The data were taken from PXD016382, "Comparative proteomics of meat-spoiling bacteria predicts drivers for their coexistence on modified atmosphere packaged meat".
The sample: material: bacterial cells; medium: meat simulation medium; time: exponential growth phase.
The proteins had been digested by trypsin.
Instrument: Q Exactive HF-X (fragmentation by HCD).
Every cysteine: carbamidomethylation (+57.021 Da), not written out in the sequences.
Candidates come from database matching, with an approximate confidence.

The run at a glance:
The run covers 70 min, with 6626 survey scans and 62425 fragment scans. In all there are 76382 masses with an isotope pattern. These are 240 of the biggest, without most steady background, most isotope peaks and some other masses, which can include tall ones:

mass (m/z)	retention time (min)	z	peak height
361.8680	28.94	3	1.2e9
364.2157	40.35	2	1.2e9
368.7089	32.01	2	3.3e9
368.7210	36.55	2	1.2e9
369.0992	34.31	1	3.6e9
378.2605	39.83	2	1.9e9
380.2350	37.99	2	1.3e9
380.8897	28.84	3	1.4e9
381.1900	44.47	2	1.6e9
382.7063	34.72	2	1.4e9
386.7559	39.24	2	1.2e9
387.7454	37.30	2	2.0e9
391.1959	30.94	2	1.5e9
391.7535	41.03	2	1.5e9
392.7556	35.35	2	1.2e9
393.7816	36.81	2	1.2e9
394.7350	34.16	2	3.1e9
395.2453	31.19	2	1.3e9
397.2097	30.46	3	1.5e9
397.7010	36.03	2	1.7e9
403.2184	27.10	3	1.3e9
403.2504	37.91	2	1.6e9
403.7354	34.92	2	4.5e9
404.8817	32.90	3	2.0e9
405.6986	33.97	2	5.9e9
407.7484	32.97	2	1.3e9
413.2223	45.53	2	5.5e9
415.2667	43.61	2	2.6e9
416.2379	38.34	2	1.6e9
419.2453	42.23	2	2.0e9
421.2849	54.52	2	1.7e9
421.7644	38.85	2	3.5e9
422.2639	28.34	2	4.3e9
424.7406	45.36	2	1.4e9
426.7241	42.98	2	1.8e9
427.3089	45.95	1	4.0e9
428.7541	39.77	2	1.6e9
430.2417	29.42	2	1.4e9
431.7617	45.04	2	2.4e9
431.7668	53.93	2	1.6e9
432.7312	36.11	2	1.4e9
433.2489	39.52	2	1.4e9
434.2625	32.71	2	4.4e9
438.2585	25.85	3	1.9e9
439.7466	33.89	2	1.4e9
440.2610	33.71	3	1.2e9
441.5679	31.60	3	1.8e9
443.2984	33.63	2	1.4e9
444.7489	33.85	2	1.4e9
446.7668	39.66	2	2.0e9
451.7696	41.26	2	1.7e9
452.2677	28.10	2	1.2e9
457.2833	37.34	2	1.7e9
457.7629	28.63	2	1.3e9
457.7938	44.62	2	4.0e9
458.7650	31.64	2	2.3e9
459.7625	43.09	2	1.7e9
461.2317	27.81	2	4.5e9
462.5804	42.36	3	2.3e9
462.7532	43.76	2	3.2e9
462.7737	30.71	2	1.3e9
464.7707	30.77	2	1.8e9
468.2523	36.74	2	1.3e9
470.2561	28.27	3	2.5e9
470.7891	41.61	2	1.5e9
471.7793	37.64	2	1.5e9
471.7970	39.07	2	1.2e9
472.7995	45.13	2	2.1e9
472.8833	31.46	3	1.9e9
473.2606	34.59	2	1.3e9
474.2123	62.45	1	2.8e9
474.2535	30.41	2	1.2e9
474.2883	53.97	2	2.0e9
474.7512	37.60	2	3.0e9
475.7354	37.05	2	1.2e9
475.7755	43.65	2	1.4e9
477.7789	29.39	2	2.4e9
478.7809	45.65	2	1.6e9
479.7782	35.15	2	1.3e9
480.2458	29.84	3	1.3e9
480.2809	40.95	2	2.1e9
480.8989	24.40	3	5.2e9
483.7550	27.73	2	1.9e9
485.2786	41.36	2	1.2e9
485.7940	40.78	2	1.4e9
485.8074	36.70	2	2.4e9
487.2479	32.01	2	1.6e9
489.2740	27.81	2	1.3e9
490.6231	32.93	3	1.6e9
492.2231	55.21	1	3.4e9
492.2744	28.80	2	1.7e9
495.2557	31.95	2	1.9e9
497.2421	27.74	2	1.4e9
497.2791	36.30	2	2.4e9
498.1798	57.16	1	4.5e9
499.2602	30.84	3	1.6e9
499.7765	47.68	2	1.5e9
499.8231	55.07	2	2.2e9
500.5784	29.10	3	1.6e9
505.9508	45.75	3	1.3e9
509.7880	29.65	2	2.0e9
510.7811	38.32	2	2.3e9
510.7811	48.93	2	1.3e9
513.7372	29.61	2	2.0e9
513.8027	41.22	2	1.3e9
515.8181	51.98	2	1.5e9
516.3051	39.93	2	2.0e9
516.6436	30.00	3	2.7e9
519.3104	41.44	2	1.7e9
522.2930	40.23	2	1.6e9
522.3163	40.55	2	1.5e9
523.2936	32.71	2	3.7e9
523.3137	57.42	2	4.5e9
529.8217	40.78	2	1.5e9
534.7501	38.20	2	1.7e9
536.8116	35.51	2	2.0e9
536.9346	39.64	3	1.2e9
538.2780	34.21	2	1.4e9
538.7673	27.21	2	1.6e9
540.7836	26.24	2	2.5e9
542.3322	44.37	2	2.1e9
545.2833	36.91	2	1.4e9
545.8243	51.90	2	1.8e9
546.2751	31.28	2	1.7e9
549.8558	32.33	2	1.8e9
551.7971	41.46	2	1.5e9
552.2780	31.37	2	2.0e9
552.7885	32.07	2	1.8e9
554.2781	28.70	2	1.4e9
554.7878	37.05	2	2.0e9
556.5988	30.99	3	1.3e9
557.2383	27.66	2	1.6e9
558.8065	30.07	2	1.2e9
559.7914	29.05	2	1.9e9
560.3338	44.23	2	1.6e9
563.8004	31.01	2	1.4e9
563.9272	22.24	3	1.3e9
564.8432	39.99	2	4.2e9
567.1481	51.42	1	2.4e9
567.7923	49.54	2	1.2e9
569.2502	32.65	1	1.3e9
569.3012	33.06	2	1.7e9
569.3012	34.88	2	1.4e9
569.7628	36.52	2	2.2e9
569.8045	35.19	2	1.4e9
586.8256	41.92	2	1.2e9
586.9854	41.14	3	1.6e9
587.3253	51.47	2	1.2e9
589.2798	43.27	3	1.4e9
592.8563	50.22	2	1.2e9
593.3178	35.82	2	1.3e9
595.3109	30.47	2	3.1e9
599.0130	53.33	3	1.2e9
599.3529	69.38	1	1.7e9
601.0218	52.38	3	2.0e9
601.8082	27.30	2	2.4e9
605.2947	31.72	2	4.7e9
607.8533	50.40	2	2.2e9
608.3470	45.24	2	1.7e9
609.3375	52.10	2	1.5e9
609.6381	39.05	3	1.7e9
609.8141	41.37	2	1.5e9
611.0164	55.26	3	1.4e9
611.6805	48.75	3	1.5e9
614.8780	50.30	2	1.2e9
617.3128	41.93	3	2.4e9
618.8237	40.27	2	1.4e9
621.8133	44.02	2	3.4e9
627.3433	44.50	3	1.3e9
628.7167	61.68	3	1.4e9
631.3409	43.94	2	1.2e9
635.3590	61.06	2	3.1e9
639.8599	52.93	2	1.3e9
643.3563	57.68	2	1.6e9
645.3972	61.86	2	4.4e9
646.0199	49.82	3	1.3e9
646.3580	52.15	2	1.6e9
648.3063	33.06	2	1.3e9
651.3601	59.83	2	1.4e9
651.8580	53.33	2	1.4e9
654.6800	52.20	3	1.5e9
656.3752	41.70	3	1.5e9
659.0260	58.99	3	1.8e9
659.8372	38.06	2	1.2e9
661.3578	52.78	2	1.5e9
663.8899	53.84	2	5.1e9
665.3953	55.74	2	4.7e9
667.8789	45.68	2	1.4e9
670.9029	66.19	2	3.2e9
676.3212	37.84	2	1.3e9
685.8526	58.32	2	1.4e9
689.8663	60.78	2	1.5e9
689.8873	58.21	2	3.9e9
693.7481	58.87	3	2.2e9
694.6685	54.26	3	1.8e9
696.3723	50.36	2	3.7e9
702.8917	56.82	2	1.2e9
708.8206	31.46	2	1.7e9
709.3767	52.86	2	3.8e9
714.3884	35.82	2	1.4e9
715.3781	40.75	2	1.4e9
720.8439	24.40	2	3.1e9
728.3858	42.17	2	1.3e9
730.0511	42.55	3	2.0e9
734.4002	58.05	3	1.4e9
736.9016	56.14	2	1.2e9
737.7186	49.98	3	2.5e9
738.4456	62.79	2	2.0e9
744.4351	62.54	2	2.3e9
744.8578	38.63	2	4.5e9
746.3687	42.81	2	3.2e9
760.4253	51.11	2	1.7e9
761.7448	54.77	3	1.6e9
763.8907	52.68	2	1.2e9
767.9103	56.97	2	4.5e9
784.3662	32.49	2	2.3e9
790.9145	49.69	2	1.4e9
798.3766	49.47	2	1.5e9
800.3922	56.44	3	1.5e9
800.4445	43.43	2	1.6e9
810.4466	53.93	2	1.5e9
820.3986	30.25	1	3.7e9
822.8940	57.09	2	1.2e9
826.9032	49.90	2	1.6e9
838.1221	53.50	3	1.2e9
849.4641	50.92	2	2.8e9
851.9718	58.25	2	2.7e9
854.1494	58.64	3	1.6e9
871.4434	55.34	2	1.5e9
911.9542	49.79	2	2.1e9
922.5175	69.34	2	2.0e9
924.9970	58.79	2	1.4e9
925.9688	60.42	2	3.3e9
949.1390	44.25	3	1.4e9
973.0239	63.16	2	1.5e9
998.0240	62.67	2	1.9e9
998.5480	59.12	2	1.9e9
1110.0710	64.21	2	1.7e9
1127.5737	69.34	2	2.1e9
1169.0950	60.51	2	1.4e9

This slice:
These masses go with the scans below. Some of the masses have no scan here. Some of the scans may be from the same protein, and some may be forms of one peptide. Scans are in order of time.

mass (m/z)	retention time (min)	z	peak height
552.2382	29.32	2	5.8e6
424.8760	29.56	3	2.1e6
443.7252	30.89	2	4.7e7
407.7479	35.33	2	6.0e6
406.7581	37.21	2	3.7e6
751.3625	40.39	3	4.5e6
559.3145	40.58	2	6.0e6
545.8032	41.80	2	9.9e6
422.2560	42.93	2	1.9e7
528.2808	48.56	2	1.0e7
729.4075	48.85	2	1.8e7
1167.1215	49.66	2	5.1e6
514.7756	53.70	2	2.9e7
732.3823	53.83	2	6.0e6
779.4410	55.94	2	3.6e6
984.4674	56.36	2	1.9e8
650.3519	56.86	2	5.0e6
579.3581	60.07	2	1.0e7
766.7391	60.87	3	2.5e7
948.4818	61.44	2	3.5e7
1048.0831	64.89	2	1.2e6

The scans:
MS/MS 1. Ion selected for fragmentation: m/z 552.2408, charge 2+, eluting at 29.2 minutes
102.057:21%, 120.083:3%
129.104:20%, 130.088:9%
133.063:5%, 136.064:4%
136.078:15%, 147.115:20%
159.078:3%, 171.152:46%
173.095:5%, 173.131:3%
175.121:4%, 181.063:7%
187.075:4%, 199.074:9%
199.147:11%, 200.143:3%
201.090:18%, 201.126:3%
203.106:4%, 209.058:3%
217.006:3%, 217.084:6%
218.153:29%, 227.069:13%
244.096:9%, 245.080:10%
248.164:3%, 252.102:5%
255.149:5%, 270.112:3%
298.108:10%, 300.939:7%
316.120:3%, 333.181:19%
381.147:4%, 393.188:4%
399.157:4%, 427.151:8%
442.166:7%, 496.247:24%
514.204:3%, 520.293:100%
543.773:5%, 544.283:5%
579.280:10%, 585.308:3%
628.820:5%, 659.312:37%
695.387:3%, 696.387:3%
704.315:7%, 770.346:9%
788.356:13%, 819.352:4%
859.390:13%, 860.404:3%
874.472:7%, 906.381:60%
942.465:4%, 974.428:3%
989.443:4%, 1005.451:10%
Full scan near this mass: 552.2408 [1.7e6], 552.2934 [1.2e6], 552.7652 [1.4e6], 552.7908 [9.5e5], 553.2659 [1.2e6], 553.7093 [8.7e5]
Best match: EDAEYYDAK
Assignment confidence: 90%
Fragment matches:
mz,ion
102.057,a1
129.104,y1-H2O
130.088,y1-NH3
136.078,Imm-Y
147.115,y1
200.143,y2-H2O
201.126,y2-NH3
217.084,a2
218.153,y2
227.069,b2-H2O
245.080,b2
298.108,b3-H2O
316.120,b3
333.181,y3
427.151,b4-H2O
442.166,int YYD
496.247,y4
659.312,y5
770.346,y6-H2O
788.356,y6
859.390,y7
974.428,y8

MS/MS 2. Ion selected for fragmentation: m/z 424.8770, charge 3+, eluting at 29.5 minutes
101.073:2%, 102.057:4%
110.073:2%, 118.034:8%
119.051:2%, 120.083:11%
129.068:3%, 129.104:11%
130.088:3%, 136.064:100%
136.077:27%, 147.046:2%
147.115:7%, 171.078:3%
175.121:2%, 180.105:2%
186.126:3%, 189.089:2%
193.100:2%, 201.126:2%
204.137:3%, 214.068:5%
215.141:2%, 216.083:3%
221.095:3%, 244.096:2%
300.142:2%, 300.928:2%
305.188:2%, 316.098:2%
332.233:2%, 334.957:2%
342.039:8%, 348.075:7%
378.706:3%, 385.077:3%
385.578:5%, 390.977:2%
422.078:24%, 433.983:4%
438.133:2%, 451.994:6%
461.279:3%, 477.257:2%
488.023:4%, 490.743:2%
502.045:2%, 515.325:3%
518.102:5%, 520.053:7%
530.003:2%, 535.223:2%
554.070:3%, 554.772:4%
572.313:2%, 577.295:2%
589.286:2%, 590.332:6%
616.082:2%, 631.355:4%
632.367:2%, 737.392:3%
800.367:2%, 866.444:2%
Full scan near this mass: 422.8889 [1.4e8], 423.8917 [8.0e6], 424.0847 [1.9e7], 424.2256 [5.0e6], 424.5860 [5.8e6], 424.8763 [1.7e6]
Best match: YGANEFEEGKK at M+1
Assignment confidence: 95%
Fragment matches:
mz,ion
102.057,Imm-E
120.083,Imm-F
129.104,y1-H2O
130.088,y1-NH3
136.077,Imm-Y
147.115,y1
193.100,a2
221.095,b2
332.233,y3
461.279,y4
490.743,y8^2+
535.223,b5
554.772,y10^2+
572.313,y5-H2O
737.392,y6
866.444,y7

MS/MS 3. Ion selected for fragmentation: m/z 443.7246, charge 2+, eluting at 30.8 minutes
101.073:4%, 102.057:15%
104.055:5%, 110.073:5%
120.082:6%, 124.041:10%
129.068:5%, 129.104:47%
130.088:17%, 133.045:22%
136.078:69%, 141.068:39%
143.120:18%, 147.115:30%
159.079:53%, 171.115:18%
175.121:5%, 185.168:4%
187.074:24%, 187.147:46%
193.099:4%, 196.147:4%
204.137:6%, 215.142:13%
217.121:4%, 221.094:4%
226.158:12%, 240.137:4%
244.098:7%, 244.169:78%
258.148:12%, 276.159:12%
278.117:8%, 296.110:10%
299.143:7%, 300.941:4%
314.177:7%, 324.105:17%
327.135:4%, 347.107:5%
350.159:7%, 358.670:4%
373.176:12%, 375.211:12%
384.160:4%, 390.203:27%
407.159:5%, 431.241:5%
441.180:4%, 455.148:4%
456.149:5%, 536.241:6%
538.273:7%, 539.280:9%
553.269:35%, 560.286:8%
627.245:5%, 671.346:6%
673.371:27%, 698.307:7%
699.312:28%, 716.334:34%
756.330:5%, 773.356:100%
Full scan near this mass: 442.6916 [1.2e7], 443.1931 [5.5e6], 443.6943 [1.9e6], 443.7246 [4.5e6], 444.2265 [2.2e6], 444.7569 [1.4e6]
Best match: LGYYNEK
Assignment confidence: 99%
Fragment matches:
mz,ion
102.057,Imm-E
129.104,y1-H2O
130.088,y1-NH3
136.078,Imm-Y
143.120,a2
147.115,y1
171.115,b2
193.099,int GY-CO
221.094,int GY
244.098,int NE
258.148,y2-H2O
276.159,y2
278.117,int YN
299.143,int YY-CO
327.135,int YY
350.159,y5-NH3^2+
358.670,y5^2+
373.176,y3-NH3
384.160,int GYY
390.203,y3
407.159,int YNE
441.180,int YYN
536.241,y4-NH3
553.269,y4
699.312,y5-NH3
716.334,y5
756.330,y6-NH3
773.356,y6
Looks chimeric with: GECYMPK/2 at m/z 442.69, with b2 187.074, y2 244.169, b3 347.107, y3 375.211, y4 538.273, y5 698.307

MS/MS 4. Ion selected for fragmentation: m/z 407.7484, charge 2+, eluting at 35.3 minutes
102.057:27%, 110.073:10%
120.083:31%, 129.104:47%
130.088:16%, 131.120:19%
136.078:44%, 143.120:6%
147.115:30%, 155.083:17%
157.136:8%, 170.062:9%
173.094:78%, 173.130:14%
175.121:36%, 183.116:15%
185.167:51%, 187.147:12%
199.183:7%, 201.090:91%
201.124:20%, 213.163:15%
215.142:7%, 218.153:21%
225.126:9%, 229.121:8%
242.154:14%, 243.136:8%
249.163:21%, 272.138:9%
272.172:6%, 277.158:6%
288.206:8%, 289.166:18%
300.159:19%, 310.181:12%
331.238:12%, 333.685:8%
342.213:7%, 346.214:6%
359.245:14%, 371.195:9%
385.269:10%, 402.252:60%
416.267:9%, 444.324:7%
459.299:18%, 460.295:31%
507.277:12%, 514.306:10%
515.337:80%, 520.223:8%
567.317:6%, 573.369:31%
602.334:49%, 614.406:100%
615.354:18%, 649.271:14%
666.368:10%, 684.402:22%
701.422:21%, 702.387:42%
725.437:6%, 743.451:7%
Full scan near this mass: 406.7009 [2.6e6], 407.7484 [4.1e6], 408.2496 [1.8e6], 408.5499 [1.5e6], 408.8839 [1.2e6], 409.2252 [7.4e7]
Best match: AEVLLNR
Assignment confidence: 98%
Fragment matches:
mz,ion
102.057,Imm-E
173.094,a2
175.121,y1
201.090,b2
272.138,y2-NH3
289.166,y2
300.159,b3
402.252,y3
515.337,y4
614.406,y5
725.437,y6-H2O
743.451,y6
Looks chimeric with: LQEIIAK/2 at m/z 407.76, with y1 147.115, y2 218.153, b2 242.154, y3 331.238, b3 371.195, y4 444.324, y5 573.369

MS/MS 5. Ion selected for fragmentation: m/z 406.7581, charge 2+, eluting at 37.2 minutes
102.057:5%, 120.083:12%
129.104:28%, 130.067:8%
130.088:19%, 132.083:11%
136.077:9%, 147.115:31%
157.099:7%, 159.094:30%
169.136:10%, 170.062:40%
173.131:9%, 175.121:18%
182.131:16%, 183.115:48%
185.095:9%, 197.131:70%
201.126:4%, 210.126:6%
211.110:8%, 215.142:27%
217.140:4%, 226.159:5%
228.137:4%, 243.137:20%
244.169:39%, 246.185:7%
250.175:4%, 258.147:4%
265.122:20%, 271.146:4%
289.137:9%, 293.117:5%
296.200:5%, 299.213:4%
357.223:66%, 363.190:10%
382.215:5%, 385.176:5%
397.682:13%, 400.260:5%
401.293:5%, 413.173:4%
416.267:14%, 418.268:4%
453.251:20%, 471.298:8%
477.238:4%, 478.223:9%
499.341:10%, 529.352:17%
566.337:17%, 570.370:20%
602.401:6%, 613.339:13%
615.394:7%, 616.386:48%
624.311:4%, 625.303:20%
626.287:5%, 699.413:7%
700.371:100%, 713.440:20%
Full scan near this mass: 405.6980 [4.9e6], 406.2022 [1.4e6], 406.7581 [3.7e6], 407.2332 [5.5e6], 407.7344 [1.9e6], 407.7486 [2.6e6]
Best match: VPSIIQR
Assignment confidence: 99%
Fragment matches:
mz,ion
169.136,a2
175.121,y1
197.131,b2
357.223,y6^2+
416.267,y3
529.352,y4
616.386,y5
713.440,y6
Looks chimeric with: LEVAGVPK/2 at m/z 406.75, with y1 147.115, b2 243.137, y2 244.169, y4 400.260, y5 471.298, y6 570.370, y7 699.413

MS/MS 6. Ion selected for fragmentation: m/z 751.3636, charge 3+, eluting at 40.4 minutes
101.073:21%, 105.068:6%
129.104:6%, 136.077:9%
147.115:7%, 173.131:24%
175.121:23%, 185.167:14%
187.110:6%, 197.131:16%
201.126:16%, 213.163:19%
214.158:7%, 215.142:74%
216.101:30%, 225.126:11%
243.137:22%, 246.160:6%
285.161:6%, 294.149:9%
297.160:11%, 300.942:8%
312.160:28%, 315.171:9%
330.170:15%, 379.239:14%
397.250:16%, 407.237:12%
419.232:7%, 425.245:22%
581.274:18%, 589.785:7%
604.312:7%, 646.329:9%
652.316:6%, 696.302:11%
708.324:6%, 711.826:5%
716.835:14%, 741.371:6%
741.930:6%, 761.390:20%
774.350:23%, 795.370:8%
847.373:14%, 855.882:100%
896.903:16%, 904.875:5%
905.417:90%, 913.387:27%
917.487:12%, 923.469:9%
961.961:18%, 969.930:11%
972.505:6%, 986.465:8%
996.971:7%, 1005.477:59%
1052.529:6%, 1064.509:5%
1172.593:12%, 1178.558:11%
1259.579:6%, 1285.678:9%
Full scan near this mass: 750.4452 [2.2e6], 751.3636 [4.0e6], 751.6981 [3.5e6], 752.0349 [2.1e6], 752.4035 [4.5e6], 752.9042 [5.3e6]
Best match: ELSIVYDENHEKVDQYDR
Assignment confidence: 99%
Fragment matches:
mz,ion
101.073,Imm-Q
136.077,Imm-Y
173.131,int LS-CO
175.121,y1
185.167,int IV-CO
201.126,int LS
213.163,int IV
215.142,a2
225.126,b2-H2O
243.137,b2
312.160,b3-H2O
330.170,b3
425.245,b4-H2O
581.274,y4
652.316,y10^2+
696.302,y5
708.324,y11-NH3^2+
716.835,y11^2+
774.350,y12^2+
795.370,y6
847.373,y13-NH3^2+
855.882,y13^2+
896.903,y14-NH3^2+
905.417,y14^2+
923.469,y7
961.961,y15^2+
996.971,y16-NH3^2+
1005.477,y16^2+

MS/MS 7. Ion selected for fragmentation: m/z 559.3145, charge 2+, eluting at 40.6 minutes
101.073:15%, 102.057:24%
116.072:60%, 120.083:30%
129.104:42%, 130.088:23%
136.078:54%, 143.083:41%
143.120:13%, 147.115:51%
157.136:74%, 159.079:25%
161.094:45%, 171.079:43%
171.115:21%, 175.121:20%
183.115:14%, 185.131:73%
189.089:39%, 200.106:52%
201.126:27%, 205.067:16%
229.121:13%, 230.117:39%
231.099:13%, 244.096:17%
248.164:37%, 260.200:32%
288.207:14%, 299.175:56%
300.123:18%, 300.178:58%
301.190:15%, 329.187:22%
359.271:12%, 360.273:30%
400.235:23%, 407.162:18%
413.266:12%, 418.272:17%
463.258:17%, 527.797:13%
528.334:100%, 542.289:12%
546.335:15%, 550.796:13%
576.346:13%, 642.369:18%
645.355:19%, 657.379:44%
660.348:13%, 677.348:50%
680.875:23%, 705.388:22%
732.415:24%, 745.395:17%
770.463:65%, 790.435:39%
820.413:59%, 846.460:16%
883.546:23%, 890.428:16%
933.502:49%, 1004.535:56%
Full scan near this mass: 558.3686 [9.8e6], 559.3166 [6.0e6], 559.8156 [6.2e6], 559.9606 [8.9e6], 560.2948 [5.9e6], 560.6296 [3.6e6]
Best match: LGTNWQAVTK
Assignment confidence: 90%
Fragment matches:
mz,ion
101.073,Imm-Q
129.104,y1-H2O
130.088,y1-NH3
143.120,a2
147.115,y1
171.115,b2
248.164,y2
418.272,y4
546.335,y5
550.796,precursor-NH3^2+
732.415,y6
846.460,y7
1004.535,y9

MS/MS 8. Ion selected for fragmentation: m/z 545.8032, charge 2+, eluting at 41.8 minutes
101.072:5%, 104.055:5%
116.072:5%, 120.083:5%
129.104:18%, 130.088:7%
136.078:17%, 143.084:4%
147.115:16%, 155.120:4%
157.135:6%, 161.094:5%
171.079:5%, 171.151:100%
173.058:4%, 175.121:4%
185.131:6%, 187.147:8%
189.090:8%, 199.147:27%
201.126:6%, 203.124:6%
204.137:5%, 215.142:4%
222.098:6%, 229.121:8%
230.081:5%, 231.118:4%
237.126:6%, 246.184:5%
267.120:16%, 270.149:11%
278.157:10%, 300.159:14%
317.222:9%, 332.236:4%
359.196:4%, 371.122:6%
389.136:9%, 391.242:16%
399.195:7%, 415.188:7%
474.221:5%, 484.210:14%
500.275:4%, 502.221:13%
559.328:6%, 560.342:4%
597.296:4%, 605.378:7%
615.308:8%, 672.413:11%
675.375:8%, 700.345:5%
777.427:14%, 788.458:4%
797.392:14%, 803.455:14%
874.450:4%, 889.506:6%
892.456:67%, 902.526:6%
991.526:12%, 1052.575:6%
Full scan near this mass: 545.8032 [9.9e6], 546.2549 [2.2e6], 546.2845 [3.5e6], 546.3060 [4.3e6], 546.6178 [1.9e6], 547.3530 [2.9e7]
Best match: VVDGDTIIMK
Assignment confidence: 99%
Fragment matches:
mz,ion
104.055,Imm-M
129.104,y1-H2O
130.088,y1-NH3
147.115,y1
171.151,a2
173.058,int DG
187.147,int TI-CO
199.147,b2
215.142,int TI
278.157,y2
389.136,int DGDT
391.242,y3
605.378,y5
777.427,y7
874.450,y8-H2O
892.456,y8
991.526,y9
Looks chimeric with: STVMLNQLGK/2 at m/z 545.81, with b2 189.090, y2 204.137, y3 317.222, y5 559.328, y6 672.413, y7 803.455, y8 902.526

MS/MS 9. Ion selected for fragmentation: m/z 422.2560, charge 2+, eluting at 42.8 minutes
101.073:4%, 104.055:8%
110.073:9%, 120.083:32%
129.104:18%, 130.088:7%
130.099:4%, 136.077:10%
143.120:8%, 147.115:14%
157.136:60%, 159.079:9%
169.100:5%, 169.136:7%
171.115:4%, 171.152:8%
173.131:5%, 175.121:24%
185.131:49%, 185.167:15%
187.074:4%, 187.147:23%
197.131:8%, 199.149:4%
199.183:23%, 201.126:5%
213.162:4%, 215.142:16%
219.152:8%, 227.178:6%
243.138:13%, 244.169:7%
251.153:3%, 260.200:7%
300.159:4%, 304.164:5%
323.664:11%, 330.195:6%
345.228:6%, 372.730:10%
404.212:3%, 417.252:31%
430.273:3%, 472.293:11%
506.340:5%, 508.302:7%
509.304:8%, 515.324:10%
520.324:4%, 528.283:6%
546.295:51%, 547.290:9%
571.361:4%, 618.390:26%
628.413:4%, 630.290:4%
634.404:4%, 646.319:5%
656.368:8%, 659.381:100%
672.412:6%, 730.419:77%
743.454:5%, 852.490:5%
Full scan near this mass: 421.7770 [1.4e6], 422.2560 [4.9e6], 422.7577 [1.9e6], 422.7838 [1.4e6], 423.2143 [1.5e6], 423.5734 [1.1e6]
Best match: IAIELER
Assignment confidence: 98%
Fragment matches:
mz,ion
157.136,a2
175.121,y1
185.131,b2
215.142,int IE-CO
243.138,int IE
304.164,y2
330.195,y5^2+
417.252,y3
528.283,y4-H2O
546.295,y4
659.381,y5
730.419,y6

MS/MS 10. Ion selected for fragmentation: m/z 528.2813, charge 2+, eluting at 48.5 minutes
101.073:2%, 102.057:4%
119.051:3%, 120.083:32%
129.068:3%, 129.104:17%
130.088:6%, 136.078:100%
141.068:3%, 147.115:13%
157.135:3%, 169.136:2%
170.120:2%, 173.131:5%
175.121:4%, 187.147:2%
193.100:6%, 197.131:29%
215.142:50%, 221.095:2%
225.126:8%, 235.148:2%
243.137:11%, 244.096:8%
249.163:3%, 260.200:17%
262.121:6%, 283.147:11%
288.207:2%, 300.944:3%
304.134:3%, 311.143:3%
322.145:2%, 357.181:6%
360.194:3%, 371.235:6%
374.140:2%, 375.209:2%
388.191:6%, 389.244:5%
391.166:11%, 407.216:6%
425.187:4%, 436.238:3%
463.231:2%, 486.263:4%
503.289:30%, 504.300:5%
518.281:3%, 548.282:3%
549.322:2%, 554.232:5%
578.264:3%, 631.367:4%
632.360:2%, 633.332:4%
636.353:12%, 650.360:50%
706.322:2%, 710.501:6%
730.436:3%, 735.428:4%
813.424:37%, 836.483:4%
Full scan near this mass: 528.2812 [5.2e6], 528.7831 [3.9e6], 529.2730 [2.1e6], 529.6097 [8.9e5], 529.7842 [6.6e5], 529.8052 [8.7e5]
Best match: ELYFNELK
Assignment confidence: 99%
Fragment matches:
mz,ion
102.057,a1
120.083,Imm-F
129.104,y1-H2O
130.088,y1-NH3
136.078,Imm-Y
147.115,y1
215.142,a2
225.126,b2-H2O
243.137,b2
244.096,int NE
260.200,y2
262.121,int FN
283.147,int YF-CO
311.143,int YF
357.181,int NEL
371.235,y3-H2O
388.191,b3-H2O
389.244,y3
391.166,int FNE
407.216,y6^2+
425.187,int YFN
486.263,y4-NH3
503.289,y4
554.232,int YFNE
633.332,y5-NH3
650.360,y5
813.424,y6
Looks chimeric with: GYTVSIFNR/2 at m/z 528.79, with y1 175.121, b2 221.095, b3 322.145, y3 436.238, y4 549.322, y5 636.353, y6 735.428

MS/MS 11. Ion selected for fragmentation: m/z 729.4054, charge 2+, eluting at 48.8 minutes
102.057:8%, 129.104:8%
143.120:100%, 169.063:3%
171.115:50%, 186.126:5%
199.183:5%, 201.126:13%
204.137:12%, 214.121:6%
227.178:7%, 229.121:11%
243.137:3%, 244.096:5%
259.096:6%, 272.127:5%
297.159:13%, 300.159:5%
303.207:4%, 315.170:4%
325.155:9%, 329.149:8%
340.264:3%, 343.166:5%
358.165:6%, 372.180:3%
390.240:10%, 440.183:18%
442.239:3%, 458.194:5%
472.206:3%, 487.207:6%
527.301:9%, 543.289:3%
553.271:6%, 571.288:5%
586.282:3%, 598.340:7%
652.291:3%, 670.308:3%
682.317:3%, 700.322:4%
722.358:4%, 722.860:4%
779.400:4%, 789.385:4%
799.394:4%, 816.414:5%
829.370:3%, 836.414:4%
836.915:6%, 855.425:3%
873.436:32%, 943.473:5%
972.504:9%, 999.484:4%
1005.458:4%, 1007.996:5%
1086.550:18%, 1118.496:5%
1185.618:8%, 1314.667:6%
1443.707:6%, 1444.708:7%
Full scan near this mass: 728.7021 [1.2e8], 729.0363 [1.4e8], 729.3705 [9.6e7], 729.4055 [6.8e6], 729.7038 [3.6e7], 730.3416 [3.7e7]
Best match: LLLIDTPESNTNK
Assignment confidence: 90%
Fragment matches:
mz,ion
199.183,a2
227.178,b2
340.264,b3
789.385,y7
1005.458,y9

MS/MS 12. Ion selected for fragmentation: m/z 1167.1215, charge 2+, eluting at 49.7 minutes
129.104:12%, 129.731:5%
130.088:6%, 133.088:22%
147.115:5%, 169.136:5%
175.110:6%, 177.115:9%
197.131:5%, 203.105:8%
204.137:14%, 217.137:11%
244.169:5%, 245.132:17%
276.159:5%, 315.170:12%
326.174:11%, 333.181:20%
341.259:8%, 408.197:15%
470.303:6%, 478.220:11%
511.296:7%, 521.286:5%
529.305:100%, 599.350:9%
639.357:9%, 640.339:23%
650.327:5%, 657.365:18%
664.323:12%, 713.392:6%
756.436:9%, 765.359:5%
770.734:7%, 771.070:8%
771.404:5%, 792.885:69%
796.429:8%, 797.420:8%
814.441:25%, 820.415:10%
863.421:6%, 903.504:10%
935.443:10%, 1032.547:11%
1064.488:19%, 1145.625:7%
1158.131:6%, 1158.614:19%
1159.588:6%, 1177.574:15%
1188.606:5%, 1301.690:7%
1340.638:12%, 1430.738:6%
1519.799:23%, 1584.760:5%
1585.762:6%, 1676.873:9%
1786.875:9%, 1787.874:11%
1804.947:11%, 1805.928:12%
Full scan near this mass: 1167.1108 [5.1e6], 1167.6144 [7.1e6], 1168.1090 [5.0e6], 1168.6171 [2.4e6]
Best match: KLVEENTPYNIEFVQPVEGK
Assignment confidence: 99%
Fragment matches:
mz,ion
129.104,y1-H2O
130.088,y1-NH3
147.115,y1
169.136,int PV-CO
197.131,int PV
204.137,y2
315.170,y3-H2O
326.174,int PVE
333.181,y3
341.259,b3
470.303,b4
511.296,y5-H2O
529.305,y5
599.350,b5
639.357,y6-H2O
640.339,y6-NH3
657.365,y6
713.392,b6
756.436,y7
796.429,b7-H2O
797.420,b7-NH3
814.441,b7
903.504,y8
1032.547,y9
1145.625,y10
1158.614,precursor-NH3^2+
1188.606,b10
1301.690,b11
1430.738,b12
1519.799,y13
1676.873,b14
1804.947,b15

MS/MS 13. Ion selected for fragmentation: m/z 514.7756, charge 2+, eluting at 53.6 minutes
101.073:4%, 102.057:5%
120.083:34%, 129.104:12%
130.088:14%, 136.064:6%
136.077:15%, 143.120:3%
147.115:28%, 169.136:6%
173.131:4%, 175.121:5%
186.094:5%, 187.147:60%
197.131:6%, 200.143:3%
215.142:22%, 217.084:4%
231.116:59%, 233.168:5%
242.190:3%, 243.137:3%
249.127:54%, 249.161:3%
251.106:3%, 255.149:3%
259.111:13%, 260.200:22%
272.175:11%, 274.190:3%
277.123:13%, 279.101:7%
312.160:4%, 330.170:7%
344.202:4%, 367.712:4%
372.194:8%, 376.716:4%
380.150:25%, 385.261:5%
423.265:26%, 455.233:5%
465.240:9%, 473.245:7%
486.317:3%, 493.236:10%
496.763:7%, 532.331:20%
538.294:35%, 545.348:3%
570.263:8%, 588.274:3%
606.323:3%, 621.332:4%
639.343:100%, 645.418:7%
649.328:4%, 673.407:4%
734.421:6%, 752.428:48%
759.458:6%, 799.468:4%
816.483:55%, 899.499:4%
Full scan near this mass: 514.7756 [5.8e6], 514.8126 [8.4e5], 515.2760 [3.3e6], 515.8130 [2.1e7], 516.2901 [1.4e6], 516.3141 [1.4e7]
Best match: EFLTDYLK
Assignment confidence: 99%
Fragment matches:
mz,ion
102.057,a1
120.083,Imm-F
129.104,y1-H2O
130.088,y1-NH3
136.077,Imm-Y
147.115,y1
187.147,int LT-CO
197.131,int LT-H2O
215.142,int LT
217.084,int TD
242.190,y2-H2O
249.127,a2
251.106,int DY-CO
259.111,b2-H2O
260.200,y2
277.123,b2
279.101,int DY
312.160,int LTD-H2O
330.170,int LTD
367.712,y6-H2O^2+
372.194,b3-H2O
376.716,y6^2+
380.150,int TDY
423.265,y3
473.245,b4-H2O
493.236,int LTDY
538.294,y4
588.274,b5-H2O
621.332,y5-H2O
639.343,y5
734.421,y6-H2O
752.428,y6
899.499,y7

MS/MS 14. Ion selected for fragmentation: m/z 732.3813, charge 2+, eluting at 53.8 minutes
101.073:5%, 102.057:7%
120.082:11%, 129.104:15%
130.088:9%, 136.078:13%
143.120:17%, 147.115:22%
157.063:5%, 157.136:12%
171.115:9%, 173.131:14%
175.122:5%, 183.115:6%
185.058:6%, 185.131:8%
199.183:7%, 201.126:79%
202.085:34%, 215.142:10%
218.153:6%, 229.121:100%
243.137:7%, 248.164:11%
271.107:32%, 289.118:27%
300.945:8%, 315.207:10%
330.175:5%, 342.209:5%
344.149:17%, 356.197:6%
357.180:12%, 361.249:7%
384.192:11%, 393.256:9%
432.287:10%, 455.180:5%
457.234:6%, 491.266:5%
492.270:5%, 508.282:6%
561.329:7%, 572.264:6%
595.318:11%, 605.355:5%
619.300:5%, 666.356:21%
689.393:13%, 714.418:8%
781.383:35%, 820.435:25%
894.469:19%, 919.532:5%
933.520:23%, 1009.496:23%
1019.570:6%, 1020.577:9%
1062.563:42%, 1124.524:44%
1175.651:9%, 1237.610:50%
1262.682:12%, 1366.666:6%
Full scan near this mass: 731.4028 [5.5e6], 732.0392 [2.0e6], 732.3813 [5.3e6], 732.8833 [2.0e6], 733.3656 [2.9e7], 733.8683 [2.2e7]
Best match: SNSIELMQEALTK
Assignment confidence: 99%
Fragment matches:
mz,ion
101.073,Imm-Q
102.057,Imm-E
129.104,y1-H2O
130.088,y1-NH3
147.115,y1
185.058,b2-NH3
202.085,b2
248.164,y2
271.107,b3-H2O
289.118,b3
361.249,y3
384.192,b4-H2O
432.287,y4
561.329,y5
689.393,y6
820.435,y7
933.520,y8
1062.563,y9
1175.651,y10
1262.682,y11
Looks chimeric with: VELDDLDASDFVK/2 at m/z 733.37, with b2 229.121, b3 342.209, y3 393.256, b4 457.234, y4 508.282, b5 572.264, y5 595.318, y6 666.356, y7 781.383, y8 894.469, y9 1009.496, y10 1124.524, y11 1237.610

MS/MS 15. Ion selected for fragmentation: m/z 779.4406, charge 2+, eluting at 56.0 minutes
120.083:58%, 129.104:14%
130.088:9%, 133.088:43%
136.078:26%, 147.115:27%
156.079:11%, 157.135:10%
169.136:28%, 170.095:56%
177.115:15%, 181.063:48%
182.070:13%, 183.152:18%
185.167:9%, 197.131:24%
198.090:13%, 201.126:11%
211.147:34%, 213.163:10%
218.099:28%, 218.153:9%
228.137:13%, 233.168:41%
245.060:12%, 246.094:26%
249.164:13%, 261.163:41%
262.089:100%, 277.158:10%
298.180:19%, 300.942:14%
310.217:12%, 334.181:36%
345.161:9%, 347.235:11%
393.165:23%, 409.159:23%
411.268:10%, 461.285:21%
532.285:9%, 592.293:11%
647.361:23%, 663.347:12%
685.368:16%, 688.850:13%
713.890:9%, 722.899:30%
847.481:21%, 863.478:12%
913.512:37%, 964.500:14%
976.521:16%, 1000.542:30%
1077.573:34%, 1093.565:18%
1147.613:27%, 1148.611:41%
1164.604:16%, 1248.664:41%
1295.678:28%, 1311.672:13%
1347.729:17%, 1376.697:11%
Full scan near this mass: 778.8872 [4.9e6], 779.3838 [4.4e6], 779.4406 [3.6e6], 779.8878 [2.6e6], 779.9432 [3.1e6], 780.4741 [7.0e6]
Best match: IPVTFSPELLNEAK
Assignment confidence: 99%
Fragment matches:
mz,ion
120.083,Imm-F
129.104,y1-H2O
130.088,y1-NH3
147.115,y1
183.152,a2
201.126,y2-NH3
211.147,b2
218.153,y2
298.180,int PVT
310.217,b3
411.268,b4
532.285,int PVTFS
713.890,y13-H2O^2+
722.899,y13^2+
913.512,y8
1000.542,y9
1147.613,y10
1248.664,y11
1347.729,y12
Looks chimeric with: NM[+15.9949]FATESIWNSIK/2 at m/z 778.88, with b2 262.089, y3 347.235, b3 409.159, y5 647.361, y7 847.481, y8 976.521, y9 1077.573, y10 1148.611, y11 1295.678

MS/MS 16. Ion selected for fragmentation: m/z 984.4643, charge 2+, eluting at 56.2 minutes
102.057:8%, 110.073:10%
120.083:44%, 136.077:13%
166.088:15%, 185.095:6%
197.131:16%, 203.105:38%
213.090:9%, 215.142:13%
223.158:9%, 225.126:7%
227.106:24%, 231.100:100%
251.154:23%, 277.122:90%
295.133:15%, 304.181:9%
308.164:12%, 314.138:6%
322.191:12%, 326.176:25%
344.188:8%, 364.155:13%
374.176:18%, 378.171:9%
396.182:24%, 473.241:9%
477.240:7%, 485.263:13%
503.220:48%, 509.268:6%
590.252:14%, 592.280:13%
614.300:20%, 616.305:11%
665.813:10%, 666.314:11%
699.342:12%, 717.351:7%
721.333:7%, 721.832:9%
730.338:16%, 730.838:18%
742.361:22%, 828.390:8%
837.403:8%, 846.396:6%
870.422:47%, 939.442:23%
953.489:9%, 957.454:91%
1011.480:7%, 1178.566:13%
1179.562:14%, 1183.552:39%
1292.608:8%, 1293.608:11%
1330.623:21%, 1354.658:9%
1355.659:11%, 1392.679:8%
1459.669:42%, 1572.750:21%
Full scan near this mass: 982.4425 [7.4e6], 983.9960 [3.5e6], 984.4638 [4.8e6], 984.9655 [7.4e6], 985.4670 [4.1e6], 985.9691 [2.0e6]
Best match: HLAYEQQSPEFEITEF
Assignment confidence: 99%
Fragment matches:
mz,ion
102.057,Imm-E
110.073,Imm-H
120.083,Imm-F
136.077,Imm-Y
166.088,y1
185.095,int SP
197.131,int IT-H2O
203.105,int TE-CO
213.090,int TE-H2O
215.142,int IT
223.158,a2
227.106,int PE
231.100,int TE
251.154,b2
277.122,y2-H2O
295.133,y2
304.181,b3-H2O
314.138,int SPE
322.191,b3
326.176,int EIT-H2O
344.188,int EIT
364.155,int AYE
374.176,int PEF
378.171,y3-H2O
396.182,y3
477.240,int LAYE
503.220,int PEFE
509.268,y4
592.280,b10^2+
614.300,b5
616.305,int PEFEI
665.813,b11^2+
666.314,b11^2+ isotope
717.351,int PEFEIT
721.333,b12-H2O^2+
721.832,b12-H2O^2+ isotope
730.338,b12^2+
730.838,b12^2+ isotope
742.361,b6
837.403,b14^2+
870.422,b7
939.442,b8-H2O
957.454,b8
1011.480,y8
1183.552,b10
1330.623,b11
1459.669,b12
1572.750,b13

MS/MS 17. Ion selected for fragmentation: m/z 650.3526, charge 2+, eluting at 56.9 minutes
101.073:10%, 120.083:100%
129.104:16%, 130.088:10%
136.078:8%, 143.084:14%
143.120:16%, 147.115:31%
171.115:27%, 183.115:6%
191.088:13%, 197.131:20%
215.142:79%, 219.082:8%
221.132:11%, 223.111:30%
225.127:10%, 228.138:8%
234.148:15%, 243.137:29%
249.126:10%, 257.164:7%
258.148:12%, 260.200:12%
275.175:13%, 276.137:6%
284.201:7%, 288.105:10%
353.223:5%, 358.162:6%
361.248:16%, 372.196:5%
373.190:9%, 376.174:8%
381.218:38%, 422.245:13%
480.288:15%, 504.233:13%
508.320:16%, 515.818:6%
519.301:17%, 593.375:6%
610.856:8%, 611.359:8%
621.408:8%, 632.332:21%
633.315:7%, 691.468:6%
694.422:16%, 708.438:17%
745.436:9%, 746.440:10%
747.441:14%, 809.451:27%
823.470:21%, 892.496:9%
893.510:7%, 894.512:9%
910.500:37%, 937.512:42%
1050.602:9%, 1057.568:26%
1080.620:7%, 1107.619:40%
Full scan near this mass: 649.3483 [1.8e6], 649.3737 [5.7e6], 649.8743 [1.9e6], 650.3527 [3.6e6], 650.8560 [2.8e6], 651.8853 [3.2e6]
Best match: ELFTDTLVFSK
Assignment confidence: 99%
Fragment matches:
mz,ion
120.083,Imm-F
129.104,y1-H2O
130.088,y1-NH3
147.115,y1
215.142,a2
221.132,int FT-CO
225.127,b2-H2O
234.148,y2
243.137,b2
249.126,int FT
372.196,b3-H2O
381.218,y3
480.288,y4
593.375,y5
694.422,y6
809.451,y7
892.496,y8-H2O
910.500,y8
1057.568,y9

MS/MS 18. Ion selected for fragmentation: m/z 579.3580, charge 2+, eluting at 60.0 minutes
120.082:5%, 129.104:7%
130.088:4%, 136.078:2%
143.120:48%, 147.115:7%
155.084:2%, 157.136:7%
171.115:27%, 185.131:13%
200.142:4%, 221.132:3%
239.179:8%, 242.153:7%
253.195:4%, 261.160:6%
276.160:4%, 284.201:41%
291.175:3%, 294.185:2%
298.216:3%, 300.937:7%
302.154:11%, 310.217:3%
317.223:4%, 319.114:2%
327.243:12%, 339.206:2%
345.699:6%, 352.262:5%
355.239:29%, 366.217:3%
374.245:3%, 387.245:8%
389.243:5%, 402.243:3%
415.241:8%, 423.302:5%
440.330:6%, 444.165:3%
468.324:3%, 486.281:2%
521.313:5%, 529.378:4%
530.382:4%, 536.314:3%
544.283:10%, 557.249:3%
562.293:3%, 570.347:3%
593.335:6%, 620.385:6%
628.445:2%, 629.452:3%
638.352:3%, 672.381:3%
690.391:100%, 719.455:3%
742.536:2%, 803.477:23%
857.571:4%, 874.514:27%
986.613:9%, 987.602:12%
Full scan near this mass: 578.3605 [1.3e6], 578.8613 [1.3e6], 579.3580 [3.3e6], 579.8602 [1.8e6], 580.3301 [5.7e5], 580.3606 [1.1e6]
Best match: GLLALPGFIEK
Assignment confidence: 99%
Fragment matches:
mz,ion
120.082,Imm-F
129.104,y1-H2O
130.088,y1-NH3
143.120,a2
147.115,y1
155.084,int PG
157.136,int LA-CO
171.115,b2
185.131,int LA
276.160,y2
284.201,b3
298.216,int LLA
302.154,int PGF
327.243,a4
339.206,int ALPG
345.699,y6^2+
355.239,b4
389.243,y3
402.243,y7^2+
415.241,int LPGF
440.330,a5
468.324,b5
536.314,y4
544.283,int PGFIE
570.347,precursor-H2O^2+
593.335,y5
672.381,y6-H2O
690.391,y6
803.477,y7
874.514,y8
987.602,y9

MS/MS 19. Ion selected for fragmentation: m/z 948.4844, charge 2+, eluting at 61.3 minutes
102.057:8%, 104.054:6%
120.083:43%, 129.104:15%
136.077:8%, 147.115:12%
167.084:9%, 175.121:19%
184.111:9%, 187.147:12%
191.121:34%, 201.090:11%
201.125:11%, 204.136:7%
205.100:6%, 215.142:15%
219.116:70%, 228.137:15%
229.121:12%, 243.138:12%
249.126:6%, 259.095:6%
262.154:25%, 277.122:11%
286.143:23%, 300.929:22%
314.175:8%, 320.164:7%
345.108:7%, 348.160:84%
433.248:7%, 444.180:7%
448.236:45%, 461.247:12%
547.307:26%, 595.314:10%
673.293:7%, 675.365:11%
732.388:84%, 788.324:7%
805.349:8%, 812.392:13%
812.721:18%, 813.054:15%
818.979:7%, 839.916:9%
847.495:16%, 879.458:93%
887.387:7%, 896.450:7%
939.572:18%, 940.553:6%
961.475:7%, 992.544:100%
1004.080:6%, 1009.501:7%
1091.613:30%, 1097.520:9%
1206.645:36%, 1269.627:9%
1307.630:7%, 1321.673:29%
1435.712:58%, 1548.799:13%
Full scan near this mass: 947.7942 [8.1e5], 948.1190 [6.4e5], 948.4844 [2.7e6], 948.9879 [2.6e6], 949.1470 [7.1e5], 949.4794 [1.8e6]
Best match: FAELNDDVLFGQVWSR
Assignment confidence: 99%
Fragment matches:
mz,ion
102.057,Imm-E
120.083,Imm-F
175.121,y1
191.121,a2
201.090,int AE
205.100,int FG
215.142,int EL-CO
219.116,b2
228.137,int LN
243.138,int EL
262.154,y2
314.175,int AEL
320.164,a3
345.108,int NDD
348.160,b3
433.248,a4
444.180,int NDDV
448.236,y3
461.247,b4
547.307,y4
595.314,y10-NH3^2+
673.293,b6-NH3
675.365,y5
732.388,y6
788.324,b7-NH3
805.349,b7
879.458,y7
887.387,b8-NH3
992.544,y8
1091.613,y9
1206.645,y10
1321.673,y11
1435.712,y12
1548.799,y13

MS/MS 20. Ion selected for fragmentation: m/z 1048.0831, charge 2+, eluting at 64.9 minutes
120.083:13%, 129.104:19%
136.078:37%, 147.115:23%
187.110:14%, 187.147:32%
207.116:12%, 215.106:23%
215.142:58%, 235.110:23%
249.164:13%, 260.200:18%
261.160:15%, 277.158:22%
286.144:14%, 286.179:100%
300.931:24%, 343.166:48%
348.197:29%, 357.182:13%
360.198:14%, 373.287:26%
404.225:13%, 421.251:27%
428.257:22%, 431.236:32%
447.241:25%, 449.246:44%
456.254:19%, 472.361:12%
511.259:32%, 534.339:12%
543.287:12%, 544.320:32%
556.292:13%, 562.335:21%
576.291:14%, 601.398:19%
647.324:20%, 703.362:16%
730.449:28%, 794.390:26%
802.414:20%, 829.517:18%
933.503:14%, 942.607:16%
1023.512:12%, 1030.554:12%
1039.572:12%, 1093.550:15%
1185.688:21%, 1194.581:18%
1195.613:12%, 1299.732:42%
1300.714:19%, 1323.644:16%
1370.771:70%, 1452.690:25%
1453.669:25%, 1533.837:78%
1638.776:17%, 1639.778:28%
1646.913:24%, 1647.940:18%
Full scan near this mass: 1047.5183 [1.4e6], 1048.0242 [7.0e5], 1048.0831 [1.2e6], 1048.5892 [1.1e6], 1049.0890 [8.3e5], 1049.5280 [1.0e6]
Best match: TLAYLYANDQLVEEVLLK
Assignment confidence: 99%
Fragment matches:
mz,ion
129.104,y1-H2O
136.078,Imm-Y
147.115,y1
187.147,a2
207.116,int AY-CO
215.142,b2
235.110,int AY
249.164,int YL-CO
260.200,y2
277.158,int YL
286.179,b3
348.197,int LAY
357.182,int DQL
373.287,y3
421.251,a4
431.236,b4-H2O
449.246,b4
511.259,int AYLY
534.339,a5
544.320,b5-H2O
562.335,b5
601.398,y5
730.449,y6
829.517,y7
942.607,y8
1039.572,precursor-NH3^2+
1185.688,y10
1299.732,y11
1370.771,y12
1533.837,y13
1646.913,y14
Looks chimeric with: DVAGLSVEETAEVFAEWNK/2 at m/z 1047.52, with b2 215.106, y2 261.160, b3 286.144, b4 343.166, y3 447.241, b5 456.254, b6 543.287, y5 647.324, y6 794.390, y9 1093.550, y11 1323.644, y12 1452.690, y14 1638.776

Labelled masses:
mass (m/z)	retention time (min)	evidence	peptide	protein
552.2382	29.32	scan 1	EDAEYYDAK	Amidohydrolase (A0AAW9JYR7)
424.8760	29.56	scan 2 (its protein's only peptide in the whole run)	YGANEFEEGKK at M+1	P-type Ca(2+) transporter (A0AAW9K1W7) (rests on one peptide)
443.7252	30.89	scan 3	LGYYNEK	Thermonuclease family protein (A0AAW9JSK3)
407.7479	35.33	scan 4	AEVLLNR	Amidohydrolase (A0AAW9JYR7)
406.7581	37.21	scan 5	VPSIIQR	Amidohydrolase (A0AAW9JYR7)
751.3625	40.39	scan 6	ELSIVYDENHEKVDQYDR	Thermonuclease family protein (A0AAW9JSK3)
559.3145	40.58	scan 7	LGTNWQAVTK	Amidohydrolase (A0AAW9JYR7)
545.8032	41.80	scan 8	VVDGDTIIMK	Thermonuclease family protein (A0AAW9JSK3)
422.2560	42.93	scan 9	IAIELER	Thermonuclease family protein (A0AAW9JSK3)
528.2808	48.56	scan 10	ELYFNELK	Thermonuclease family protein (A0AAW9JSK3)
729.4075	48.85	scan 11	LLLIDTPESNTNK	Thermonuclease family protein (A0AAW9JSK3)
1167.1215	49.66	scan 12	KLVEENTPYNIEFVQPVEGK	rpoY
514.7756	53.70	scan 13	EFLTDYLK	Thermonuclease family protein (A0AAW9JSK3)
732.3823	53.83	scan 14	SNSIELMQEALTK	Amidohydrolase (A0AAW9JYR7)
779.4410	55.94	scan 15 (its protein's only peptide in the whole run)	IPVTFSPELLNEAK	P-type Ca(2+) transporter (A0AAW9K1W7) (rests on one peptide)
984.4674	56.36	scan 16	HLAYEQQSPEFEITEF	rpoY
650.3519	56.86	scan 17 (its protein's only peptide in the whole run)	ELFTDTLVFSK	DUF1801 domain-containing protein (A0AAW9JSD4) (rests on one peptide)
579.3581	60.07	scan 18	GLLALPGFIEK	Amidohydrolase (A0AAW9JYR7)
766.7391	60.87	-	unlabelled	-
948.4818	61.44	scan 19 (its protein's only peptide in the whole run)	FAELNDDVLFGQVWSR	Carboxymuconolactone decarboxylase family protein (A0A9Q3SW78) (rests on one peptide)
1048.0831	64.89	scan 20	TLAYLYANDQLVEEVLLK	Thermonuclease family protein (A0AAW9JSK3)

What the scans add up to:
- Scans 1, 4, 5, 7, 14 and 18: 6 peptides of Amidohydrolase (RAK27_04165, A0AAW9JYR7). These scans cover residues 52-71, 80-96, 115-121 and 174-186 of its 406 residues.
- Scans 2 and 15: 2 peptides of P-type Ca(2+) transporter (RAK27_07085, A0AAW9K1W7). These scans cover residues 35-45 and 452-465 of its 873 residues.
- Scans 3, 6, 8, 9, 10, 11, 13 and 20: 8 peptides of Thermonuclease family protein (RAK27_07500, A0AAW9JSK3). These scans cover residues 40-56, 66-78, 91-98, 101-136 and 142-156 of its 185 residues.
- Scans 12 and 16: 2 peptides of DNA-directed RNA polymerase subunit epsilon (rpoY, A0AAW9KDR6). These scans cover residues 35-70 of its 70 residues.